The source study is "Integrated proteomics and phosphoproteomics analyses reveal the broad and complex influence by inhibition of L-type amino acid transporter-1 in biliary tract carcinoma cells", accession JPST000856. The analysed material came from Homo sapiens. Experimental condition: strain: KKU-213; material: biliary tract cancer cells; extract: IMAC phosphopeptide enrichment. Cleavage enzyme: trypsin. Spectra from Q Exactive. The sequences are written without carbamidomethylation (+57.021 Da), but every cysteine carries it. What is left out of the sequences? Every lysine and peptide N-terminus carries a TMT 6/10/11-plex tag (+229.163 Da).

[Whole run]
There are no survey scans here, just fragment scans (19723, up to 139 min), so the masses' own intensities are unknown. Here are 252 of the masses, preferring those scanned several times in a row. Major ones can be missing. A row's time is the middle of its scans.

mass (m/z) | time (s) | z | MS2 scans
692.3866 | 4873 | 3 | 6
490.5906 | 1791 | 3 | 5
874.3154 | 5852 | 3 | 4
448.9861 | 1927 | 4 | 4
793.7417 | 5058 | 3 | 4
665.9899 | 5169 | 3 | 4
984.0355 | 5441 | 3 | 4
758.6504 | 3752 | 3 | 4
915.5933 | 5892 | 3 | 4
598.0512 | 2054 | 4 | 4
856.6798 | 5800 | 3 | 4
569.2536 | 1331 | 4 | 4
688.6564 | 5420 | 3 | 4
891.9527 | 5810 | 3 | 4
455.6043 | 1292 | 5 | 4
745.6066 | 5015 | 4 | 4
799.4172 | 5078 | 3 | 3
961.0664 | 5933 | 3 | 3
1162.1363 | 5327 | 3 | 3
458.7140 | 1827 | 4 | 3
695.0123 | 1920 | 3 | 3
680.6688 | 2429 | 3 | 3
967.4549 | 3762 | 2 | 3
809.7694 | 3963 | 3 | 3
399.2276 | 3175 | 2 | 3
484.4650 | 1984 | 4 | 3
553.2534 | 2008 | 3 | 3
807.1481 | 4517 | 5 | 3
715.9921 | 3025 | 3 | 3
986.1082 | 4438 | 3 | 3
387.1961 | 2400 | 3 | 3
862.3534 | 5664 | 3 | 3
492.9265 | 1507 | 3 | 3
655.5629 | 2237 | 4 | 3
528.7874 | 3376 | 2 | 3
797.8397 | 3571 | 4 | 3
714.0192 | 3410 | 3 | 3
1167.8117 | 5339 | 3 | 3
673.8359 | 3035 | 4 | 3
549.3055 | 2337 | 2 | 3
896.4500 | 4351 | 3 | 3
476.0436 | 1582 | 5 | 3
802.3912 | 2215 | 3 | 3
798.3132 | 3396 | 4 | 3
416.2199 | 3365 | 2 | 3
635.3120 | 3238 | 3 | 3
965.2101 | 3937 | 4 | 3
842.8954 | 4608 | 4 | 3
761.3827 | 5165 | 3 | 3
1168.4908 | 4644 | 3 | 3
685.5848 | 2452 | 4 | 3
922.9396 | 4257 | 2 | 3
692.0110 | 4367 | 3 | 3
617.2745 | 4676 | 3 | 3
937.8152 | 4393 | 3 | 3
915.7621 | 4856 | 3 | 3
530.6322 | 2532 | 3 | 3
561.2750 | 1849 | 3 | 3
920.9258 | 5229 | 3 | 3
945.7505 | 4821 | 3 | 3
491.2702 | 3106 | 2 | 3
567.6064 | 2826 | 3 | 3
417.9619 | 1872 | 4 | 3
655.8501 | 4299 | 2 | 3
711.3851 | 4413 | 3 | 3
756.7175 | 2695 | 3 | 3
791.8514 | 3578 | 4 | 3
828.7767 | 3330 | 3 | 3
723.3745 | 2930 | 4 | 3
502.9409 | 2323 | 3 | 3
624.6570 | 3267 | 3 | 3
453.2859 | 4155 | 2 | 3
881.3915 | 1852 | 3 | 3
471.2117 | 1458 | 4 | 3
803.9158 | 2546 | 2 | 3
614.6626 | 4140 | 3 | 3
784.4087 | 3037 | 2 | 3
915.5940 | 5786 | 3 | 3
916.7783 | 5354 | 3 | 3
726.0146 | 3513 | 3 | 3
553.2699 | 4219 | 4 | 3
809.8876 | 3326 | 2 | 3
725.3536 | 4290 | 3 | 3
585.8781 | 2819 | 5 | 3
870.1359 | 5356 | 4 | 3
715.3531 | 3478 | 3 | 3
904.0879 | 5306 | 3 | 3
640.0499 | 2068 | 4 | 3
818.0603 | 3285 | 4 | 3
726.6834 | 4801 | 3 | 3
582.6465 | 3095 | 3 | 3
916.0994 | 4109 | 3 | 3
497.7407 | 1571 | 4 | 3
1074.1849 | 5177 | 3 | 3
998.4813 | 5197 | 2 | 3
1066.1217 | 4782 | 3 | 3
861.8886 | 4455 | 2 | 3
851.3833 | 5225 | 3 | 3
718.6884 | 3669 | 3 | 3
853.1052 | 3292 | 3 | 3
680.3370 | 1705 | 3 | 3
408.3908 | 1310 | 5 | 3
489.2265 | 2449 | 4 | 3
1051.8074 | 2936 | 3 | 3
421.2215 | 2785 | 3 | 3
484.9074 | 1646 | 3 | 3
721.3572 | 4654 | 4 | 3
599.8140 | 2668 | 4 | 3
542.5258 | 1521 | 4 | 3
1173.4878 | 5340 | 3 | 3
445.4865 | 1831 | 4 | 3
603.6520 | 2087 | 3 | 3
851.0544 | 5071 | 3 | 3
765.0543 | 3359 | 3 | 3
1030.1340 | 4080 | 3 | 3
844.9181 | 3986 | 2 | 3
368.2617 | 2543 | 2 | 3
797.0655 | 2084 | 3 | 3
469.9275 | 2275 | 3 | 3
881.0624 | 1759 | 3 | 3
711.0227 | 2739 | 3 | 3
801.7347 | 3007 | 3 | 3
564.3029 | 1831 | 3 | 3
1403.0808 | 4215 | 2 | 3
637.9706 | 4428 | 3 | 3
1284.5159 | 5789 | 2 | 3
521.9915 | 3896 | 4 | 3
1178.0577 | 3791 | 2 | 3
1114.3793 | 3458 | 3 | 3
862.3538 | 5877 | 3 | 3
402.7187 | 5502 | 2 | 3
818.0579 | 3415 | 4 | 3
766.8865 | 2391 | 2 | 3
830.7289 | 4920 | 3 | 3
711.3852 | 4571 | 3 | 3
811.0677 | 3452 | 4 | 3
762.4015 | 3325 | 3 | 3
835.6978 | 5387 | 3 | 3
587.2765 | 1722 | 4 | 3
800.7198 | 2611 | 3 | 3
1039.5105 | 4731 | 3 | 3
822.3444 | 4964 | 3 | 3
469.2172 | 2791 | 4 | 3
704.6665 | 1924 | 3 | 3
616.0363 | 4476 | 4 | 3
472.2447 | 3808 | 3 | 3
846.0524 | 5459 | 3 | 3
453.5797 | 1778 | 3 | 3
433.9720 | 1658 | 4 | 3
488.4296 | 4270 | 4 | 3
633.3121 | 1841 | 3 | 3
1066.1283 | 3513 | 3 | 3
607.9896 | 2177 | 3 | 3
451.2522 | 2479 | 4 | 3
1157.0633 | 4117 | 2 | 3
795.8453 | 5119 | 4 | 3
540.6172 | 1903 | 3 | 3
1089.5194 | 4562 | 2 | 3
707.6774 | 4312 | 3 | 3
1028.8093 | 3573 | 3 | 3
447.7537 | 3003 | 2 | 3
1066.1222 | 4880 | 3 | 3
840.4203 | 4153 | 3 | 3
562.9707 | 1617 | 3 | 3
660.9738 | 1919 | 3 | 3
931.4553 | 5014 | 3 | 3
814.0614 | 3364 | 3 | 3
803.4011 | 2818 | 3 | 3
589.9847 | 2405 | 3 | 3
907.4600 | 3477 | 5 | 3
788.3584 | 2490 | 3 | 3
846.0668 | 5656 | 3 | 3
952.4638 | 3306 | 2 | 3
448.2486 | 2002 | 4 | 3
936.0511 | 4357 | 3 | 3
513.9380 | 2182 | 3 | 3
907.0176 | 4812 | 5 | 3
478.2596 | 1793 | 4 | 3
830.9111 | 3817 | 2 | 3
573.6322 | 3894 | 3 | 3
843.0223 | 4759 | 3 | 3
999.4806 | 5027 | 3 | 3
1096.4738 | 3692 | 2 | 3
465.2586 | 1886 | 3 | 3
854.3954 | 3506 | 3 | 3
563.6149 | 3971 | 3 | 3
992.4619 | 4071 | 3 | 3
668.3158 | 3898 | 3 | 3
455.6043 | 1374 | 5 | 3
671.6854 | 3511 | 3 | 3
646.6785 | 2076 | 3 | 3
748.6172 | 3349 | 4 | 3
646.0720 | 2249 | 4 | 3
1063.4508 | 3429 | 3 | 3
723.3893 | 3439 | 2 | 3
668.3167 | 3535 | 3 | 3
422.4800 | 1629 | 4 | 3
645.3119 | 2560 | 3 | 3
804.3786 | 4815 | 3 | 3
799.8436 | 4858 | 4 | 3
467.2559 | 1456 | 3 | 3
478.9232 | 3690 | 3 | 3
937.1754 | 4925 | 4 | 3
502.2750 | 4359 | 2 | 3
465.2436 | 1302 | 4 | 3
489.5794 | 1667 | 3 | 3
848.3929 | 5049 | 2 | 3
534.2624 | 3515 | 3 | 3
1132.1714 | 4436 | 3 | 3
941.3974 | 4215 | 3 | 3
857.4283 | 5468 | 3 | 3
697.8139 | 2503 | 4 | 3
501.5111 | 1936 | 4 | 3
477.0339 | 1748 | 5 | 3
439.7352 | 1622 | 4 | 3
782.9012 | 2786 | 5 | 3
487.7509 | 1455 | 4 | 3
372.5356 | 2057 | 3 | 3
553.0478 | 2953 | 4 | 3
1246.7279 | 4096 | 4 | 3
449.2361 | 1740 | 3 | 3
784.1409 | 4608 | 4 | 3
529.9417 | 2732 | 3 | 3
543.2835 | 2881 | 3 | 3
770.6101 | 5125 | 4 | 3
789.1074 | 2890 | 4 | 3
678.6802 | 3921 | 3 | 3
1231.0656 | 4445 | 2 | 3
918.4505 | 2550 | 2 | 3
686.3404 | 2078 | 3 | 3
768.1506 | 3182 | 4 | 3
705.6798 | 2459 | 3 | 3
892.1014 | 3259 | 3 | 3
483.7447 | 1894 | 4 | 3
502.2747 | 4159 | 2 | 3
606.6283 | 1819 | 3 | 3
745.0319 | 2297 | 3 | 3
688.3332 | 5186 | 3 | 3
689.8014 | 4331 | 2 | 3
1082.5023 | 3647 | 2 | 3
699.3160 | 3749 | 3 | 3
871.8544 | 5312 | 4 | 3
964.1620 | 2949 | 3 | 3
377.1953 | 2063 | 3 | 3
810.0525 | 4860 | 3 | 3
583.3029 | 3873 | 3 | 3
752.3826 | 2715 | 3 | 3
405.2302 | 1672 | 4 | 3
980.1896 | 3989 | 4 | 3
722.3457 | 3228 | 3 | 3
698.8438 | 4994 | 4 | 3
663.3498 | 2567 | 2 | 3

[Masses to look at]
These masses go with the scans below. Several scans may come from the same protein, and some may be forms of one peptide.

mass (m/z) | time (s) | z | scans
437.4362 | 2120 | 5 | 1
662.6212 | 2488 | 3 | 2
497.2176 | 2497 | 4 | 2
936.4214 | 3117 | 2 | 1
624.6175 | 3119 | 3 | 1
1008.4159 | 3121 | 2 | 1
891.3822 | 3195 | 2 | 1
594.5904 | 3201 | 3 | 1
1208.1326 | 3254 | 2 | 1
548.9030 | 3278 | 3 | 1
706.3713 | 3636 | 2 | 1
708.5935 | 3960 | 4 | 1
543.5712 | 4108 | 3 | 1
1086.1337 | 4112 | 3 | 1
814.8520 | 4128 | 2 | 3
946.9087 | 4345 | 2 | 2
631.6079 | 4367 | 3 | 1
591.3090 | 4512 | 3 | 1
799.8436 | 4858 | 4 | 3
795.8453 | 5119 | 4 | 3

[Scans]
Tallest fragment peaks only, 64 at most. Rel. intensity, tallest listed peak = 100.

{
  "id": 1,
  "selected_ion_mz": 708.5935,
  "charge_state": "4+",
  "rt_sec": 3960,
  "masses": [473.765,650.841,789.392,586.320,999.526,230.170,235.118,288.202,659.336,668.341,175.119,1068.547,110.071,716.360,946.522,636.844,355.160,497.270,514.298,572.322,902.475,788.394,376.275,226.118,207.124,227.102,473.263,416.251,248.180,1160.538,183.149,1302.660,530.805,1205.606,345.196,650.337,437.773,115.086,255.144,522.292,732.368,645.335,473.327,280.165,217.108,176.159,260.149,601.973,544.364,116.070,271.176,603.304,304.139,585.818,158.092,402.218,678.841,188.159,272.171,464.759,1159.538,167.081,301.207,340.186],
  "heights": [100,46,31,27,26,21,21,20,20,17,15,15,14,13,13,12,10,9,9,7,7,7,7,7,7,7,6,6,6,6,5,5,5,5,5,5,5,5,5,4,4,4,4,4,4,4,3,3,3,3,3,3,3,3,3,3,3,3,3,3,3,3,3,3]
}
Peak annotations: 110.071 imm(H), 158.092 y1-NH3, 175.119 y1, 207.124 int PH-CO, 226.118 int PQ, 227.102 int PE, 230.170 whole tag, 235.118 int PH, 271.176 y2-NH3, 288.202 y2, 340.186 int PEI, 345.196 b1, 355.160 int PQE, 416.251 b3^2, 464.759 b4-H2O^2, 473.765 b4^2, 497.270 y4-NH3, 514.298 y4, 522.292 b5^2, 586.320 b6^2, 603.304 y11-H3PO4^2, 645.335 y5, 650.841 b7^2, 716.360 b8^2, 732.368 y6, 789.392 y7, 902.475 y8, 946.522 b4, 999.526 y9, 1068.547 y10-H3PO4, 1159.538 b16^2, 1205.606 y11-H3PO4, 1302.660 y12-H3PO4
Proposed peptide: DKEDPQEMPHS(ph)PLGSMPEIR (very strong, 99%)
Source protein: Sp110 nuclear body protein (SP110, Q9HB58)

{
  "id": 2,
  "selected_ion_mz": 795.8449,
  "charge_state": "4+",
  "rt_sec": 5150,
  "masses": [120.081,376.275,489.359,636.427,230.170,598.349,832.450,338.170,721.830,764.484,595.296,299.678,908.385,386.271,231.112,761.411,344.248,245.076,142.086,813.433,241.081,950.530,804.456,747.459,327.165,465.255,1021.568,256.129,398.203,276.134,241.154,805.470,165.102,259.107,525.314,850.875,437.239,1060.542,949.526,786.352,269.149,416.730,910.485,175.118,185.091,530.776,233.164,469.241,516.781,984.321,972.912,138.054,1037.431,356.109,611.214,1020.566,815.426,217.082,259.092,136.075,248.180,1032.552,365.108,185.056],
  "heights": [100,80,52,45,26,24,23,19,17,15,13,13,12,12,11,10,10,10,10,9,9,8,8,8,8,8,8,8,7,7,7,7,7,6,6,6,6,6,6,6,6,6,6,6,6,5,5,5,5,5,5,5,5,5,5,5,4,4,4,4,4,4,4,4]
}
Peak annotations: 120.081 imm(F), 136.075 imm(Y), 217.082 int DE-CO, 230.170 whole tag, 241.081 int EE-H2O, 245.076 int DE, 259.092 int EE, 276.134 int FQ, 299.678 b3^2, 376.275 y1, 386.271 b1, 416.730 b5^2, 465.255 b6^2, 489.359 y2, 530.776 b7^2, 595.296 b8^2, 598.349 b3, 636.427 y3, 747.459 y4-NH3, 761.411 b4, 764.484 y4, 804.456 a5, 815.426 b5-NH3, 832.450 b5, 1032.552 a7, 1060.542 b7
Proposed peptide: RPDYAPMES(ph)S(ph)DEEDEEFQFIK (very strong, 99%)
Source protein: Microfibrillar-associated protein 1 (MFAP1, P55081)

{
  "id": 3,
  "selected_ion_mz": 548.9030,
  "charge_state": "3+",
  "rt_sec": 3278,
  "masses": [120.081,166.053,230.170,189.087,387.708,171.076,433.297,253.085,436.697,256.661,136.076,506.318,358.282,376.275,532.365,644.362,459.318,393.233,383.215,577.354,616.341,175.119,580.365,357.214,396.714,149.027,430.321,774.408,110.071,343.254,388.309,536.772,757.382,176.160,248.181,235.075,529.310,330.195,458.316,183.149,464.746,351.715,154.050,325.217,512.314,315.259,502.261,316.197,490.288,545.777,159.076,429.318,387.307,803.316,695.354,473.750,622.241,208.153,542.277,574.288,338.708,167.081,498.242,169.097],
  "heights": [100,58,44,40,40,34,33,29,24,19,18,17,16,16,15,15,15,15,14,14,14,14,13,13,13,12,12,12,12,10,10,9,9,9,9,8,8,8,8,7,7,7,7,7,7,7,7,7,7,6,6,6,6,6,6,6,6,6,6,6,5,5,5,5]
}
Peak annotations: 120.081 imm(F), 166.053 y1, 189.087 y2-CH4SO, 230.170 whole tag, 235.075 y2-H2O, 253.085 y2, 256.661 b3-H3PO4^2, 330.195 b4-H3PO4^2, 358.282 a1, 387.708 b5-H3PO4^2, 436.697 b5^2, 473.750 b7-H3PO4^2, 502.261 b8-H3PO4^2, 512.314 b3-H3PO4, 545.777 b9-H3PO4^2, 574.288 b10-H3PO4^2, 774.408 b5-H3PO4
Proposed peptide: RGS(ph)FDATGSGFSM(ox) (very strong, 99%)
Source protein: Plectin (PLEC, Q15149)

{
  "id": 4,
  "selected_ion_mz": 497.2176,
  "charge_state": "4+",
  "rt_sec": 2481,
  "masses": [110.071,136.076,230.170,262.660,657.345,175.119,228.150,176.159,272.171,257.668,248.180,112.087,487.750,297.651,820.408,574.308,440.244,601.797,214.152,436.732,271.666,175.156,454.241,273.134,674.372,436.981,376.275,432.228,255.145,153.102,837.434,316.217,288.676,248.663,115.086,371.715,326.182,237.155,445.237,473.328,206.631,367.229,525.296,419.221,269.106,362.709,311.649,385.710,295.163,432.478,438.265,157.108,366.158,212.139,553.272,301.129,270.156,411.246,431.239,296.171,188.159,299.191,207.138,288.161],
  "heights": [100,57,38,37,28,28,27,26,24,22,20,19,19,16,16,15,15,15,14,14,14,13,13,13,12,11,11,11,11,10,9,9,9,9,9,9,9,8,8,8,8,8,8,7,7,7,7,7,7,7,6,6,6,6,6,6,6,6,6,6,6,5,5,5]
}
Peak annotations: 110.071 imm(H), 112.087 imm(R-NH3), 136.076 imm(Y), 157.108 y1-H2O, 175.119 y1, 228.150 b2-H3PO4^2, 230.170 whole tag, 255.145 y2-NH3, 272.171 y2, 296.171 y4^2, 311.649 b3-H3PO4^2, 411.246 y3-NH3, 553.272 b2, 574.308 y4-NH3
Proposed peptide: S(ph)RS(ph)PM(ox)HYMYRPR (moderate, 65%); else SRS(ph)PMHY(ph)M(ox)YRPR (very weak, 10%); else S(ph)RSPM(ox)HY(ph)MYRPR (very weak, 10%); else another sequence or form (very weak, 15%)
The peaks do not settle the modification site.
Source protein: Zinc finger protein 638 (ZNF638, Q14966)

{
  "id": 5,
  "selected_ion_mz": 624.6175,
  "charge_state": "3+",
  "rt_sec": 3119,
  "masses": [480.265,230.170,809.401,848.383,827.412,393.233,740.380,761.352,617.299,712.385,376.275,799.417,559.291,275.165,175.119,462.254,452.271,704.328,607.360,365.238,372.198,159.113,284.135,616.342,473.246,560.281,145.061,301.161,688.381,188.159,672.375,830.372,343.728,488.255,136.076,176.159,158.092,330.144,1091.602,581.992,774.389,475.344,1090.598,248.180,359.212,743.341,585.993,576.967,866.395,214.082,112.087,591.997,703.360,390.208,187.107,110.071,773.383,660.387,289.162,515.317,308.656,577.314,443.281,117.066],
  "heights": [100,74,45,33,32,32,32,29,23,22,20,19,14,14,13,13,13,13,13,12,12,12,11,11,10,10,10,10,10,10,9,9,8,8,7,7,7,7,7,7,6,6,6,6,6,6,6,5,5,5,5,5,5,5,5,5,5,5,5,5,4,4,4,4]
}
Peak annotations: 112.087 imm(R-NH3), 117.066 int SG-CO, 136.076 imm(Y), 145.061 int SG, 158.092 y1-NH3, 159.113 int SV-CO, 175.119 y1, 187.107 int SV, 230.170 whole tag, 301.161 y3-H3PO4, 365.238 a1, 372.198 y4-H3PO4, 393.233 b1, 452.271 a2, 462.254 b2-H2O, 473.246 y5-H3PO4, 480.265 b2, 560.281 y6-H3PO4, 577.314 b3, 617.299 y7-H3PO4, 704.328 y8-H3PO4, 712.385 a4, 740.380 b4, 761.352 y9-H3PO4, 799.417 a5, 809.401 b5-H2O, 827.412 b5, 848.383 y10-H3PO4
Proposed peptide: YSPYSVSGSGSTAGS(ph)R (moderate, 75%); else YSPYSVSGSGST(ph)AGSR (very weak, 20%)
The peaks do not settle the modification site.
Source protein: Plectin (PLEC, Q15149)

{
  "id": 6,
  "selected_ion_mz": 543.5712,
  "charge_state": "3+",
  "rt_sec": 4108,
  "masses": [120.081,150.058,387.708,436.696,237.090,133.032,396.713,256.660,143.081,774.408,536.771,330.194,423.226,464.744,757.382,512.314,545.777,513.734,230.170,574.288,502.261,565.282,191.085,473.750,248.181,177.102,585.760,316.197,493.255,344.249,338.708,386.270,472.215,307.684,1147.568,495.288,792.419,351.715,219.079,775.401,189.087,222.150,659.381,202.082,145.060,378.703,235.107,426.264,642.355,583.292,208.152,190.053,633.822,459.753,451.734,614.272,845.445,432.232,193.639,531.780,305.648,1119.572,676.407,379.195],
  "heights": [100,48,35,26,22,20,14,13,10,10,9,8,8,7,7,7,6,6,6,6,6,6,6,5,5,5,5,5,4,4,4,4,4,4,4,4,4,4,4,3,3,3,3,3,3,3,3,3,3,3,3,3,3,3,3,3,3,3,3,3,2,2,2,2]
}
Relative to scan 3, the neutral mass is about 16.00 Da lighter. Shared peaks include that scan's b5^2. Moved by the same mass: scan 3's y1 to 150.058, y2 to 237.090.
Peak annotations: 120.081 imm(F), 145.060 int GS, 150.058 y1, 193.639 b1^2, 202.082 int GSG, 219.079 y2-H2O, 222.150 b2^2, 230.170 whole tag, 235.107 int FS, 237.090 y2, 256.660 b3-H3PO4^2, 305.648 b3^2, 330.194 b4-H3PO4^2, 386.270 b1, 387.708 b5-H3PO4^2, 423.226 b6-H3PO4^2, 426.264 b2-NH3, 436.696 b5^2, 472.215 b6^2, 473.750 b7-H3PO4^2, 502.261 b8-H3PO4^2, 512.314 b3-H3PO4, 513.734 b7-H2O^2, 545.777 b9-H3PO4^2, 574.288 b10-H3PO4^2, 585.760 b9-H2O^2, 614.272 b10-H2O^2, 659.381 b4-H3PO4, 774.408 b5-H3PO4, 845.445 b6-H3PO4, 1147.568 b10-H3PO4
Proposed peptide: RGS(ph)FDATGSGFSM (very strong, 99%)
Source protein: Plectin (PLEC, Q15149)

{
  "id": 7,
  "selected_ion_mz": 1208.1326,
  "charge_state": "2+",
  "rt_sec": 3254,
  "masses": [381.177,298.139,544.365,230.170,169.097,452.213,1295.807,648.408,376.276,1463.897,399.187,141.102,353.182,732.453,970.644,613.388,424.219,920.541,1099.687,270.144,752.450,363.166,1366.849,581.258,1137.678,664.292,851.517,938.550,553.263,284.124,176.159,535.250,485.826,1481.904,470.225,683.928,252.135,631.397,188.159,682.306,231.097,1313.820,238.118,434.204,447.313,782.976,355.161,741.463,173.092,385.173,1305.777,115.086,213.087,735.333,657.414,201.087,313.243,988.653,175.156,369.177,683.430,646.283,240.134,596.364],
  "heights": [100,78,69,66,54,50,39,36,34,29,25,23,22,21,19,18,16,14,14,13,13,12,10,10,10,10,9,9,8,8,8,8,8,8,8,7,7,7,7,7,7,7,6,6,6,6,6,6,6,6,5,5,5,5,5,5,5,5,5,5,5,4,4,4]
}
Peak annotations: nothing assigned
Proposed peptide: not identified

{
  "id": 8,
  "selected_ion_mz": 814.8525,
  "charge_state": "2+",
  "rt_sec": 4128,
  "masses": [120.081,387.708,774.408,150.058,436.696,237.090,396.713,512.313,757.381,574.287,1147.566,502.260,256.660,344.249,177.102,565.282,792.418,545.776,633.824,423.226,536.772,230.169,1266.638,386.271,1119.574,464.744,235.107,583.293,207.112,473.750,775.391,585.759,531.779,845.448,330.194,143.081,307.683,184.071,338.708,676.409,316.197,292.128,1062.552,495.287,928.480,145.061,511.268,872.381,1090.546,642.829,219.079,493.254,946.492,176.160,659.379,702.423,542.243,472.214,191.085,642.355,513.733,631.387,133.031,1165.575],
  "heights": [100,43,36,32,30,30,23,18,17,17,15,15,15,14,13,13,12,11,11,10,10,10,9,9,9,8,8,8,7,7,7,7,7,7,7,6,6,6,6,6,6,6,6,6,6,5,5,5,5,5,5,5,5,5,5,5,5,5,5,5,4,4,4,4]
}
Same neutral mass as scan 6, at another charge and at about the same time. Shared peaks include scan 6's b1, b6^2, y1 and y2.
Peak annotations: 120.081 imm(F), 145.061 int GS, 150.058 y1, 207.112 int FS-CO, 219.079 y2-H2O, 230.169 whole tag, 235.107 int FS, 237.090 y2, 292.128 int SGF, 386.271 b1, 423.226 b6-H3PO4^2, 472.214 b6^2, 473.750 b7-H3PO4^2, 502.260 b8-H3PO4^2, 512.313 b3-H3PO4, 513.733 b7-H2O^2, 542.243 b8-H2O^2, 545.776 b9-H3PO4^2, 574.287 b10-H3PO4^2, 585.759 b9-H2O^2, 659.379 b4-H3PO4, 774.408 b5-H3PO4, 845.448 b6-H3PO4, 872.381 b5, 946.492 b7-H3PO4, 1090.546 b9-H3PO4, 1147.566 b10-H3PO4
Proposed peptide: RGS(ph)FDATGSGFSM (very strong, 99%)
Source protein: Plectin (PLEC, Q15149)

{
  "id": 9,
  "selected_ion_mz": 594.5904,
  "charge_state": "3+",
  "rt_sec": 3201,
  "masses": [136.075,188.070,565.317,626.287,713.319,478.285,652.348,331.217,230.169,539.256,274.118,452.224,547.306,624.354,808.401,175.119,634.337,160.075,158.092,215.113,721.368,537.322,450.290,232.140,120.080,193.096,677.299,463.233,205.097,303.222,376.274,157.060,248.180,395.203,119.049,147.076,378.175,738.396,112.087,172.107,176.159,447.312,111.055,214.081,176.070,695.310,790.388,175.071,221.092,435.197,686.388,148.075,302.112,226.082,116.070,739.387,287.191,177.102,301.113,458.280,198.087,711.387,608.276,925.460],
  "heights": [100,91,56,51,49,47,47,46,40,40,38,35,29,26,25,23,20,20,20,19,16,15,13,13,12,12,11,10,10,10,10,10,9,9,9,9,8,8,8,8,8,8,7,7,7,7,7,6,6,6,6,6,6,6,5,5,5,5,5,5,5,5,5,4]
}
Peak annotations: 112.087 imm(R-NH3), 120.080 imm(F), 136.075 imm(Y), 147.076 int SS-CO, 157.060 int SS-H2O, 158.092 y1-NH3, 175.071 int SS, 175.119 y1, 193.096 int GY-CO, 215.113 y2-NH3, 221.092 int GY, 230.169 whole tag, 232.140 y2, 303.222 a1, 331.217 b1, 378.175 y3-NH3, 395.203 y3, 435.197 y4-NH3, 450.290 a2, 452.224 y4, 478.285 b2, 537.322 a3, 539.256 y5, 547.306 b3-H2O, 565.317 b3, 608.276 y6-H2O, 624.354 a4, 626.287 y6, 634.337 b4-H2O, 652.348 b4, 695.310 y7-H2O, 711.387 a5, 713.319 y7, 721.368 b5-H2O, 739.387 b5, 808.401 b6-H3PO4
Proposed peptide: TFSSSS(ph)YSSSGYGR (moderate, 75%); else TFSSS(ph)SYSSSGYGR (very weak, 15%)
The peaks do not settle the modification site.
Source protein: Plectin (PLEC, Q15149)

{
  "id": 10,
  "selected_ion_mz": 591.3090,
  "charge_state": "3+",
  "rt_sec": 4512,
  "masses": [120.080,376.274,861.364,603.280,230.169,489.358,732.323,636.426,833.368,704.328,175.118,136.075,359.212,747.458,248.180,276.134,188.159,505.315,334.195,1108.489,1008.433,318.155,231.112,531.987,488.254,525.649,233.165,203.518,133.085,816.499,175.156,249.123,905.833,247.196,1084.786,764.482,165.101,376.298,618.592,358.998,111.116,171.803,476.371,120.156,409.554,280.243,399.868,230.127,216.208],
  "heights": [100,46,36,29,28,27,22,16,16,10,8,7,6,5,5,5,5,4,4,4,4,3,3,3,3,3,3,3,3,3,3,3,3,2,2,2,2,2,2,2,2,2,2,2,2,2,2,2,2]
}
Relative to scan 2, the neutral mass is about 1408.45 Da lighter. Shared peaks include scan 2's y1, y2, y3 and y4.
Peak annotations: 120.080 imm(F), 230.169 whole tag, 276.134 int FQ, 359.212 b1, 376.274 y1, 488.254 b2, 489.358 y2, 603.280 b3, 636.426 y3, 704.328 a4, 732.323 b4, 747.458 y4-NH3, 764.482 y4, 833.368 a5, 861.364 b5, 1008.433 b6
Proposed peptide: EEDEEFQFIK (very strong, 99%)
Source protein: Microfibrillar-associated protein 1 (MFAP1, P55081)

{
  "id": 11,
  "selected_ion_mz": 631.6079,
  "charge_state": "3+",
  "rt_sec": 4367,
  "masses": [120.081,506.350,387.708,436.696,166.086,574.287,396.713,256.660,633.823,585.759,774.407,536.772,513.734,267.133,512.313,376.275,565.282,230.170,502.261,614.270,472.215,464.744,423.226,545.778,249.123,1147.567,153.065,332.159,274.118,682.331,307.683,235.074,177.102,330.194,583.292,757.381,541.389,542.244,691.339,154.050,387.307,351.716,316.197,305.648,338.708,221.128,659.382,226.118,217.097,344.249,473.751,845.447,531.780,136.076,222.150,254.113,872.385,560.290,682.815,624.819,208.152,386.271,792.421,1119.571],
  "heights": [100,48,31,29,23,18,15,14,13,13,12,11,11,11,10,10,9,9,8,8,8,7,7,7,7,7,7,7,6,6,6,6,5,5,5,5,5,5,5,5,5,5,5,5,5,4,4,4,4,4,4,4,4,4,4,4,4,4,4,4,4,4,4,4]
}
Against scan 6, this peptide measures about 264.11 Da heavier. The peaks in common include scan 6's b1, b2^2, b3^2, b5^2 and b6^2.
Peak annotations: 120.081 imm(F), 166.086 y1, 222.150 b2^2, 230.170 whole tag, 235.074 int SM(ox), 249.123 y2-H2O, 256.660 b3-H3PO4^2, 267.133 y2, 305.648 b3^2, 330.194 b4-H3PO4^2, 386.271 b1, 387.708 b5-H3PO4^2, 423.226 b6-H3PO4^2, 436.696 b5^2, 472.215 b6^2, 473.751 b7-H3PO4^2, 502.261 b8-H3PO4^2, 512.313 b3-H3PO4, 513.734 b7-H2O^2, 542.244 b8-H2O^2, 545.778 b9-H3PO4^2, 574.287 b10-H3PO4^2, 585.759 b9-H2O^2, 614.270 b10-H2O^2, 659.382 b4-H3PO4, 691.339 b12-H3PO4^2, 774.407 b5-H3PO4, 845.447 b6-H3PO4, 872.385 b5, 1147.567 b10-H3PO4
Proposed peptide: RGS(ph)FDATGSGFSM(ox)TF (very strong, 99%)
Source protein: Plectin (PLEC, Q15149)

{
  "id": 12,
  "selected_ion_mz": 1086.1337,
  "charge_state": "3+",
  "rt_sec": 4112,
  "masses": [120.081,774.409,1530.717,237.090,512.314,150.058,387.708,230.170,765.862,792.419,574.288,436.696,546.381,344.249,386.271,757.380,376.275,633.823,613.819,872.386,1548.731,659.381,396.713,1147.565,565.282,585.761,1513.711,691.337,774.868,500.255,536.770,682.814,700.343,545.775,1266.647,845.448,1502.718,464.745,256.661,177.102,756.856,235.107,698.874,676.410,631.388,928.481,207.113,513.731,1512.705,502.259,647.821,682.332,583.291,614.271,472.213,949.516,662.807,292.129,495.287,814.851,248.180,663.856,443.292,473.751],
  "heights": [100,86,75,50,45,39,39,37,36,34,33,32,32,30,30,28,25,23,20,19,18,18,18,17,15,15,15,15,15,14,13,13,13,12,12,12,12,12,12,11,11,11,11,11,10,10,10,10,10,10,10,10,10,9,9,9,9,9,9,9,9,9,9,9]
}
Peak annotations: 120.081 imm(F), 207.113 int FS-CO, 230.170 whole tag, 235.107 int FS, 256.661 b3-H3PO4^2, 292.129 int SGF, 386.271 b1, 387.708 b5-H3PO4^2, 436.696 b5^2, 443.292 b2, 472.213 b6^2, 473.751 b7-H3PO4^2, 502.259 b8-H3PO4^2, 512.314 b3-H3PO4, 513.731 b7-H2O^2, 545.775 b9-H3PO4^2, 574.288 b10-H3PO4^2, 585.761 b9-H2O^2, 614.271 b10-H2O^2, 647.821 b11-H3PO4^2, 659.381 b4-H3PO4, 691.337 b12-H3PO4^2, 774.409 b5-H3PO4, 845.448 b6-H3PO4, 872.386 b5, 1147.565 b10-H3PO4
Proposed peptide: RGS(ph)FDATGSGFSM(ox)TFSSSSYSSSGYGRR selected as M+2 (moderate, 75%); else another sequence or form (very weak, 25%)
Source protein: Plectin (PLEC, Q15149), if the peptide is right

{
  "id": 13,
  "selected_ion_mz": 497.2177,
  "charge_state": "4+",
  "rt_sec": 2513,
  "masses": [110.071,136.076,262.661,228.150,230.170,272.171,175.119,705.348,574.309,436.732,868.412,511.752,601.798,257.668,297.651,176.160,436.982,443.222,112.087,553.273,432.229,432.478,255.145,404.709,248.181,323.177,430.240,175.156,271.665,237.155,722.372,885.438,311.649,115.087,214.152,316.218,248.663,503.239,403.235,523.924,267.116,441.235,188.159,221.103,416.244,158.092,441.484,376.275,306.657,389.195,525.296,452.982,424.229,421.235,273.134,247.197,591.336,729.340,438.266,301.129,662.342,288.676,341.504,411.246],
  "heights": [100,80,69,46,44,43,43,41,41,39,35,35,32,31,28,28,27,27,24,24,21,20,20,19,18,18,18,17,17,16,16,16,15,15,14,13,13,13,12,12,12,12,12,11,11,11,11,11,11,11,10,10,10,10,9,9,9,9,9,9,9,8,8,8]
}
Peak annotations: 110.071 imm(H), 112.087 imm(R-NH3), 136.076 imm(Y), 158.092 y1-NH3, 175.119 y1, 228.150 b2-H3PO4^2, 230.170 whole tag, 255.145 y2-NH3, 272.171 y2, 273.134 int HY-CO, 301.129 int HY, 311.649 b3-H3PO4^2, 341.504 y7^3, 411.246 y3-NH3, 443.222 y6^2, 503.239 y7-NH3^2, 511.752 y7^2, 553.273 b2, 574.309 y4-NH3, 591.336 y4, 705.348 y5-NH3, 722.372 y5, 868.412 y6-NH3, 885.438 y6
Proposed peptide: S(ph)RS(ph)PM(ox)HYMYRPR (very strong, 99%)
Source protein: Zinc finger protein 638 (ZNF638, Q14966)

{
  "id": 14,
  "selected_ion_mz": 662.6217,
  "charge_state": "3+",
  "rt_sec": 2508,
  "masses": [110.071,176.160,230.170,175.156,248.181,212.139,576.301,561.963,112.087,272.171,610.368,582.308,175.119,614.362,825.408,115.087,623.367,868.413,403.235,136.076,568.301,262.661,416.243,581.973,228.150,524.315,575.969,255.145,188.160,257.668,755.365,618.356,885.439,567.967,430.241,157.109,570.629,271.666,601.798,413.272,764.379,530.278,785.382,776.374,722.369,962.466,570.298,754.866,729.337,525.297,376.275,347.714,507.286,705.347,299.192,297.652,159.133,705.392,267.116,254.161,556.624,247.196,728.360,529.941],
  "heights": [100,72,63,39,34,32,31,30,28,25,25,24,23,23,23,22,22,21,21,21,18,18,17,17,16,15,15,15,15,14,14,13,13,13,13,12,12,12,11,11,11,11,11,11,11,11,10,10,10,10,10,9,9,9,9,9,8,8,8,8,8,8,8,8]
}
Same neutral mass as scan 13, at another charge and at about the same time. Shared peaks include scan 13's y1, y2, y5 and y6.
Peak annotations: 110.071 imm(H), 112.087 imm(R-NH3), 136.076 imm(Y), 157.109 y1-H2O, 175.119 y1, 228.150 b2-H3PO4^2, 230.170 whole tag, 254.161 y2-H2O, 255.145 y2-NH3, 272.171 y2, 705.347 y5-NH3, 722.369 y5, 868.413 y6-NH3, 885.439 y6
Proposed peptide: S(ph)RS(ph)PM(ox)HYMYRPR (strong, 85%); else another sequence or form (very weak, 15%)
Source protein: Zinc finger protein 638 (ZNF638, Q14966)

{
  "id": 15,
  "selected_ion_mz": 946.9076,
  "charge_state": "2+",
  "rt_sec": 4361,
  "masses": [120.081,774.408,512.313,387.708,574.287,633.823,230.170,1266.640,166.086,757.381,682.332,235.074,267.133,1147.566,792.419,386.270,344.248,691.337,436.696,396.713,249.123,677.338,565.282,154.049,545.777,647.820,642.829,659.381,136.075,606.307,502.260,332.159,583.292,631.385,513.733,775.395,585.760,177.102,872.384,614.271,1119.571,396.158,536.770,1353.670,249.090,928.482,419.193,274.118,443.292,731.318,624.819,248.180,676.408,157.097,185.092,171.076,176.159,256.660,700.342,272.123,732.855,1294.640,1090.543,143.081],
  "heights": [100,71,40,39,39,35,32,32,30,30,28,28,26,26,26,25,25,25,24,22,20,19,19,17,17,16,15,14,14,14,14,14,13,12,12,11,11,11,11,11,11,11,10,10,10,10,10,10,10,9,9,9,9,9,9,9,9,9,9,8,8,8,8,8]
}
The same neutral mass as scan 11, at another charge and at about the same time. Recurring here: that scan's b1, b5, y1 and y2.
Peak annotations: 120.081 imm(F), 166.086 y1, 230.170 whole tag, 235.074 int SM(ox), 249.090 int M(ox)T, 249.123 y2-H2O, 267.133 y2, 386.270 b1, 396.158 y3-H2O, 443.292 b2, 502.260 b8-H3PO4^2, 512.313 b3-H3PO4, 513.733 b7-H2O^2, 545.777 b9-H3PO4^2, 574.287 b10-H3PO4^2, 585.760 b9-H2O^2, 614.271 b10-H2O^2, 647.820 b11-H3PO4^2, 659.381 b4-H3PO4, 691.337 b12-H3PO4^2, 731.318 b12-H2O^2, 774.408 b5-H3PO4, 872.384 b5, 1090.543 b9-H3PO4, 1147.566 b10-H3PO4, 1294.640 b11-H3PO4
Proposed peptide: RGS(ph)FDATGSGFSM(ox)TF (very strong, 99%)
Source protein: Plectin (PLEC, Q15149)

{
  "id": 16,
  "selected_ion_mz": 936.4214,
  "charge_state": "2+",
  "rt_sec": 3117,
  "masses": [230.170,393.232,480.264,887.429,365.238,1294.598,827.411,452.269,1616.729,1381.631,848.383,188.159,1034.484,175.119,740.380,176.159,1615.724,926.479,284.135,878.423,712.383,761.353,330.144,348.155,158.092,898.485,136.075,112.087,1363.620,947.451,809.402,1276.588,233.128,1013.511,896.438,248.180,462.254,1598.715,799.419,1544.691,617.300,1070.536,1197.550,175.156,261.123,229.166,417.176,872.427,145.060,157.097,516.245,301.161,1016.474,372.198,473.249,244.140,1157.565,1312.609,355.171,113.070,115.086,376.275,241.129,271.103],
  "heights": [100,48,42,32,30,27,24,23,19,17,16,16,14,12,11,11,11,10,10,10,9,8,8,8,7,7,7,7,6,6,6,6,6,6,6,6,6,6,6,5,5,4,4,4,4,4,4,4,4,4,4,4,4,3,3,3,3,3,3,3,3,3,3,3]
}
Peak annotations: 112.087 imm(R-NH3), 136.075 imm(Y), 145.060 int SG, 158.092 y1-NH3, 175.119 y1, 230.170 whole tag, 233.128 int PY-CO, 244.140 y2-H3PO4, 261.123 int PY, 301.161 y3-H3PO4, 330.144 int SPY-H2O, 348.155 int SPY, 365.238 a1, 372.198 y4-H3PO4, 393.232 b1, 452.269 a2, 462.254 b2-H2O, 473.249 y5-H3PO4, 480.264 b2, 617.300 y7-H3PO4, 712.383 a4, 740.380 b4, 761.353 y9-H3PO4, 799.419 a5, 809.402 b5-H2O, 827.411 b5, 848.383 y10-H3PO4, 887.429 prec-H3PO4^2, 898.485 a6, 926.479 b6, 947.451 y11-H3PO4, 1013.511 b7, 1034.484 y12-H3PO4, 1070.536 b8, 1157.565 b9, 1197.550 y13-H3PO4, 1294.598 y14-H3PO4, 1381.631 y15-H3PO4
Proposed peptide: YSPYSVSGSGSTAGS(ph)R (very strong, 98%)
Source protein: Plectin (PLEC, Q15149)

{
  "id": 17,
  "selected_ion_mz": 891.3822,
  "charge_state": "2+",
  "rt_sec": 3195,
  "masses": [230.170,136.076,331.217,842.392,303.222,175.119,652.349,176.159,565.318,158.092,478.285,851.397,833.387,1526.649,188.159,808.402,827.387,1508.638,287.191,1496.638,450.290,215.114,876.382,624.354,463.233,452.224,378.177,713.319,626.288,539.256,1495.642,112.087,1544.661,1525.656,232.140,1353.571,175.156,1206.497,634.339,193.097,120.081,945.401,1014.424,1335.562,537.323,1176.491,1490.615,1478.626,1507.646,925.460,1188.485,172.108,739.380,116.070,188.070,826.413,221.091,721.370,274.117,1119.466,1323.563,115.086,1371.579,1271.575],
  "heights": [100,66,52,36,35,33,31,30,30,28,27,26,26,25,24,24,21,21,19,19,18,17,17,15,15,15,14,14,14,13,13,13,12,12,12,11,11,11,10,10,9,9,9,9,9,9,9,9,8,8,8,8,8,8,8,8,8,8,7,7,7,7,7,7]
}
Peak annotations: 112.087 imm(R-NH3), 120.081 imm(F), 136.076 imm(Y), 158.092 y1-NH3, 175.119 y1, 193.097 int GY-CO, 215.114 y2-NH3, 221.091 int GY, 230.170 whole tag, 232.140 y2, 303.222 a1, 331.217 b1, 378.177 y3-NH3, 450.290 a2, 452.224 y4, 478.285 b2, 537.323 a3, 539.256 y5, 565.318 b3, 624.354 a4, 626.288 y6, 634.339 b4-H2O, 652.349 b4, 713.319 y7, 721.370 b5-H2O, 739.380 b5, 808.402 b6-H3PO4, 842.392 prec-H3PO4^2, 876.382 y8, 945.401 y9-H3PO4, 1119.466 y11-H3PO4, 1206.497 y12-H3PO4, 1353.571 y13-H3PO4
Proposed peptide: TFSSSS(ph)YSSSGYGR (strong, 95%)
Source protein: Plectin (PLEC, Q15149)

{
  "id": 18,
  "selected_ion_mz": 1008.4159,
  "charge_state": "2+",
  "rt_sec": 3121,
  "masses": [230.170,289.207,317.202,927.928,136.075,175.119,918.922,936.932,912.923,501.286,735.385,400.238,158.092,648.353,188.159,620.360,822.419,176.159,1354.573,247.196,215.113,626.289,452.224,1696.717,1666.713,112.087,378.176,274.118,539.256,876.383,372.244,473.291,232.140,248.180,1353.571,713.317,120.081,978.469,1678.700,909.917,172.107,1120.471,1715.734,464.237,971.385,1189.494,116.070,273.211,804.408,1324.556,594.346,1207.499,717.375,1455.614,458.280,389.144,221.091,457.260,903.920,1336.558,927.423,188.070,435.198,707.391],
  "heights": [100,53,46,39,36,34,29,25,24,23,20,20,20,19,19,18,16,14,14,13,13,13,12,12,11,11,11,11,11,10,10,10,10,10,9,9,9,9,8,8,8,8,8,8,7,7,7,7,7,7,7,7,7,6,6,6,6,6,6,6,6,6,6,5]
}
Peak annotations: 112.087 imm(R-NH3), 120.081 imm(F), 136.075 imm(Y), 158.092 y1-NH3, 175.119 y1, 215.113 y2-NH3, 230.170 whole tag, 232.140 y2, 289.207 a1, 317.202 b1, 378.176 y3-NH3, 400.238 b2-CH4SO, 435.198 y4-NH3, 452.224 y4, 464.237 b2, 501.286 b3-CH4SO, 539.256 y5, 626.289 y6, 648.353 b4-CH4SO, 713.317 y7, 876.383 y8, 1353.571 y13-H3PO4, 1354.573 y13-H3PO4 M+1
Proposed peptide: SM(ox)TFS(ph)SSSYSSSGYGR (very weak, 35%); else SM(ox)TFSS(ph)SSYSSSGYGR (very weak, 20%); else SM(ox)T(ph)FSSSSYSSSGYGR (very weak, 20%); else SM(ox)TFSSS(ph)SYSSSGYGR (very weak, 10%)
The peaks do not settle the modification site.
Source protein: Plectin (PLEC, Q15149)

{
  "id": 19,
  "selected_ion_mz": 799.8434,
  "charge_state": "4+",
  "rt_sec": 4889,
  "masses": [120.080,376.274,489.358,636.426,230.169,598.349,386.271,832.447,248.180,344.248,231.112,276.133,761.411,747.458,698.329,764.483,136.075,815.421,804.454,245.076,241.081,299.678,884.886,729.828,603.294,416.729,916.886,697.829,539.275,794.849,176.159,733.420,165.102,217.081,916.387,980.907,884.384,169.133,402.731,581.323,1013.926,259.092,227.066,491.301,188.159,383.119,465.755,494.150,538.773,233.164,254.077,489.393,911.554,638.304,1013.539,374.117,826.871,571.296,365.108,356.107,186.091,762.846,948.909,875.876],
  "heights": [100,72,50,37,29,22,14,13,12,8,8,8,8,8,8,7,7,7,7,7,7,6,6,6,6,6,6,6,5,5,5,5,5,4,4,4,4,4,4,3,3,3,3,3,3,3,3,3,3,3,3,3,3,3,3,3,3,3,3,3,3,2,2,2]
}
Relative to scan 2, the neutral mass is about 15.99 Da heavier. The peaks in common include scan 2's b3^2, b4, b5, b5^2, y1, y2, y3 and y4. Moved by the same mass, divided by the ion's charge: scan 2's b7^2 to 538.773, b8^2 to 603.294.
Peak annotations: 120.080 imm(F), 136.075 imm(Y), 217.081 int DE-CO, 227.066 int DE-H2O, 230.169 whole tag, 241.081 int EE-H2O, 245.076 int DE, 259.092 int EE, 276.133 int FQ, 299.678 b3^2, 356.107 int DEE-H2O, 374.117 int DEE, 376.274 y1, 386.271 b1, 416.729 b5^2, 489.358 y2, 538.773 b7^2, 581.323 b3-NH3, 598.349 b3, 603.294 b8^2, 636.426 y3, 733.420 a4, 747.458 y4-NH3, 761.411 b4, 764.483 y4, 804.454 a5, 815.421 b5-NH3, 832.447 b5, 911.554 y5
Proposed peptide: RPDYAPM(ox)ES(ph)S(ph)DEEDEEFQFIK (very strong, 99%)
Source protein: Microfibrillar-associated protein 1 (MFAP1, P55081)

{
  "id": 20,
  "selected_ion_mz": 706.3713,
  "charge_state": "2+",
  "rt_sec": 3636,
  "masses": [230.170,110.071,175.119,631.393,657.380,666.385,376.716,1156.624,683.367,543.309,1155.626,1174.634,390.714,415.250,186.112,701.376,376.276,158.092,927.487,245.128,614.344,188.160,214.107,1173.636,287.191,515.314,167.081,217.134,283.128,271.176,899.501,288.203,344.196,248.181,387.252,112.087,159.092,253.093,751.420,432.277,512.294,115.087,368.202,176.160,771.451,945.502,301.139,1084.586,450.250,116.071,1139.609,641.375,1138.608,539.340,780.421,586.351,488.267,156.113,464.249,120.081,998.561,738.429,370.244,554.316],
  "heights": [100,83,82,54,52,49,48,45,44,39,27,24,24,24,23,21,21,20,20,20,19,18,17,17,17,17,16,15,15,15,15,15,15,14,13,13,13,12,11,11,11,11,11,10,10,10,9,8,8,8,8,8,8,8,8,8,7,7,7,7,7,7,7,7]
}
Peak annotations: 112.087 imm(R-NH3), 120.081 imm(F), 158.092 y1-NH3, 175.119 y1, 230.170 whole tag, 271.176 y2-NH3, 287.191 b1, 288.203 y2, 344.196 int PFV, 370.244 y3-NH3, 387.252 a2, 415.250 b2, 515.314 a3, 543.309 b3, 586.351 a4, 614.344 b4, 631.393 y5, 657.380 prec-H3PO4^2, 683.367 b5-H3PO4, 771.451 y7-H3PO4, 780.421 b6-H3PO4, 927.487 b7-H3PO4
Proposed peptide: GQQAS(ph)PFVLR (very strong, 99%)
Source protein: Mediator of RNA polymerase II transcription subunit 18 (MED18, Q9BUE0)

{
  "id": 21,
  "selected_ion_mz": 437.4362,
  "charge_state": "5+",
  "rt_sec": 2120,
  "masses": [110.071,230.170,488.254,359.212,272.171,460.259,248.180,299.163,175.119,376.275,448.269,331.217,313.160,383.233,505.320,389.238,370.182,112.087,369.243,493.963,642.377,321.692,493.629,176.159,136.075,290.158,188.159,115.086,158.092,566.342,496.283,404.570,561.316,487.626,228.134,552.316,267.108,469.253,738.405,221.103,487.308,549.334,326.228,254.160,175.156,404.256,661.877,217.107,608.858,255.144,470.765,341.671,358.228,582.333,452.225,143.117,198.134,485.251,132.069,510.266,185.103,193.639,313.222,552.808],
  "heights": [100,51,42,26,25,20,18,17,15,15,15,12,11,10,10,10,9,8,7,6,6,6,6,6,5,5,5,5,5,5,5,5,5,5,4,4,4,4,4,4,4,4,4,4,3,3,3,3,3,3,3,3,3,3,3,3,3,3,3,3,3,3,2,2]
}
Peak annotations: 110.071 imm(H), 112.087 imm(R-NH3), 228.134 int GGL, 230.170 whole tag, 254.160 int PR, 267.108 int EH, 313.160 b3^2, 321.692 y3^2, 331.217 a1, 341.671 b4^2, 359.212 b1, 370.182 b5^2, 376.275 y1, 448.269 y5^2, 460.259 a2, 487.308 y2-H2O, 488.254 b2, 505.320 y2, 552.316 b8-H2O^2, 552.808 b8-NH3^2, 561.316 b8^2, 642.377 y3
Proposed peptide: EEHGGLIRS(ph)PRHEK (very strong, 99%)
Source protein: Splicing factor U2AF 65 kDa subunit (U2AF2, P26368)

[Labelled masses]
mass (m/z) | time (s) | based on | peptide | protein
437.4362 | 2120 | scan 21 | EEHGGLIRS(ph)PRHEK | U2AF2
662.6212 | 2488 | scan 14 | S(ph)RS(ph)PM(ox)HYMYRPR | ZNF638
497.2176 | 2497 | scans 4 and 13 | S(ph)RS(ph)PM(ox)HYMYRPR | ZNF638
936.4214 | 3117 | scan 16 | YSPYSVSGSGSTAGS(ph)R | PLEC
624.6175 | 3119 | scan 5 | YSPYSVSGSGSTAGS(ph)R (site uncertain) | PLEC
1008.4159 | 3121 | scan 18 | SM(ox)TFS(ph)SSSYSSSGYGR (site uncertain) | PLEC
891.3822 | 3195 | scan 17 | TFSSSS(ph)YSSSGYGR | PLEC
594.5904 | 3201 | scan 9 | TFSSSS(ph)YSSSGYGR (site uncertain) | PLEC
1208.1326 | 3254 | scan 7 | unknown | -
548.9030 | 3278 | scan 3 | RGS(ph)FDATGSGFSM(ox) | PLEC
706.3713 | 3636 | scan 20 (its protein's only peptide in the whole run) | GQQAS(ph)PFVLR | MED18 (rests on one peptide)
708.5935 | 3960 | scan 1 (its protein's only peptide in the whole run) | DKEDPQEMPHS(ph)PLGSMPEIR | SP110 (rests on one peptide)
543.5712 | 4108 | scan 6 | RGS(ph)FDATGSGFSM | PLEC
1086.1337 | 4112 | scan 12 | RGS(ph)FDATGSGFSM(ox)TFSSSSYSSSGYGRR selected as M+2 (uncertain) | PLEC, if the peptide is right
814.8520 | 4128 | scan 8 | RGS(ph)FDATGSGFSM | PLEC
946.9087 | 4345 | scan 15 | RGS(ph)FDATGSGFSM(ox)TF | PLEC
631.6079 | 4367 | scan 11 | RGS(ph)FDATGSGFSM(ox)TF | PLEC
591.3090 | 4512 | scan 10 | EEDEEFQFIK | MFAP1
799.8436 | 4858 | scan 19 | RPDYAPM(ox)ES(ph)S(ph)DEEDEEFQFIK | MFAP1
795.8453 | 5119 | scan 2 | RPDYAPMES(ph)S(ph)DEEDEEFQFIK | MFAP1

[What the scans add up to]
- Scans 2, 10 and 19: 2 peptides of Microfibrillar-associated protein 1 (MFAP1, P55081). These scans cover residues 44-64 of its 439 residues.
- Scans 3, 5, 6, 8, 9, 11, 15, 16, 17 and 18: 5 peptides of Plectin (PLEC, Q15149). These scans cover residues 4612-4627 and 4640-4666 of its 4684 residues. Scan 12 may belong here too.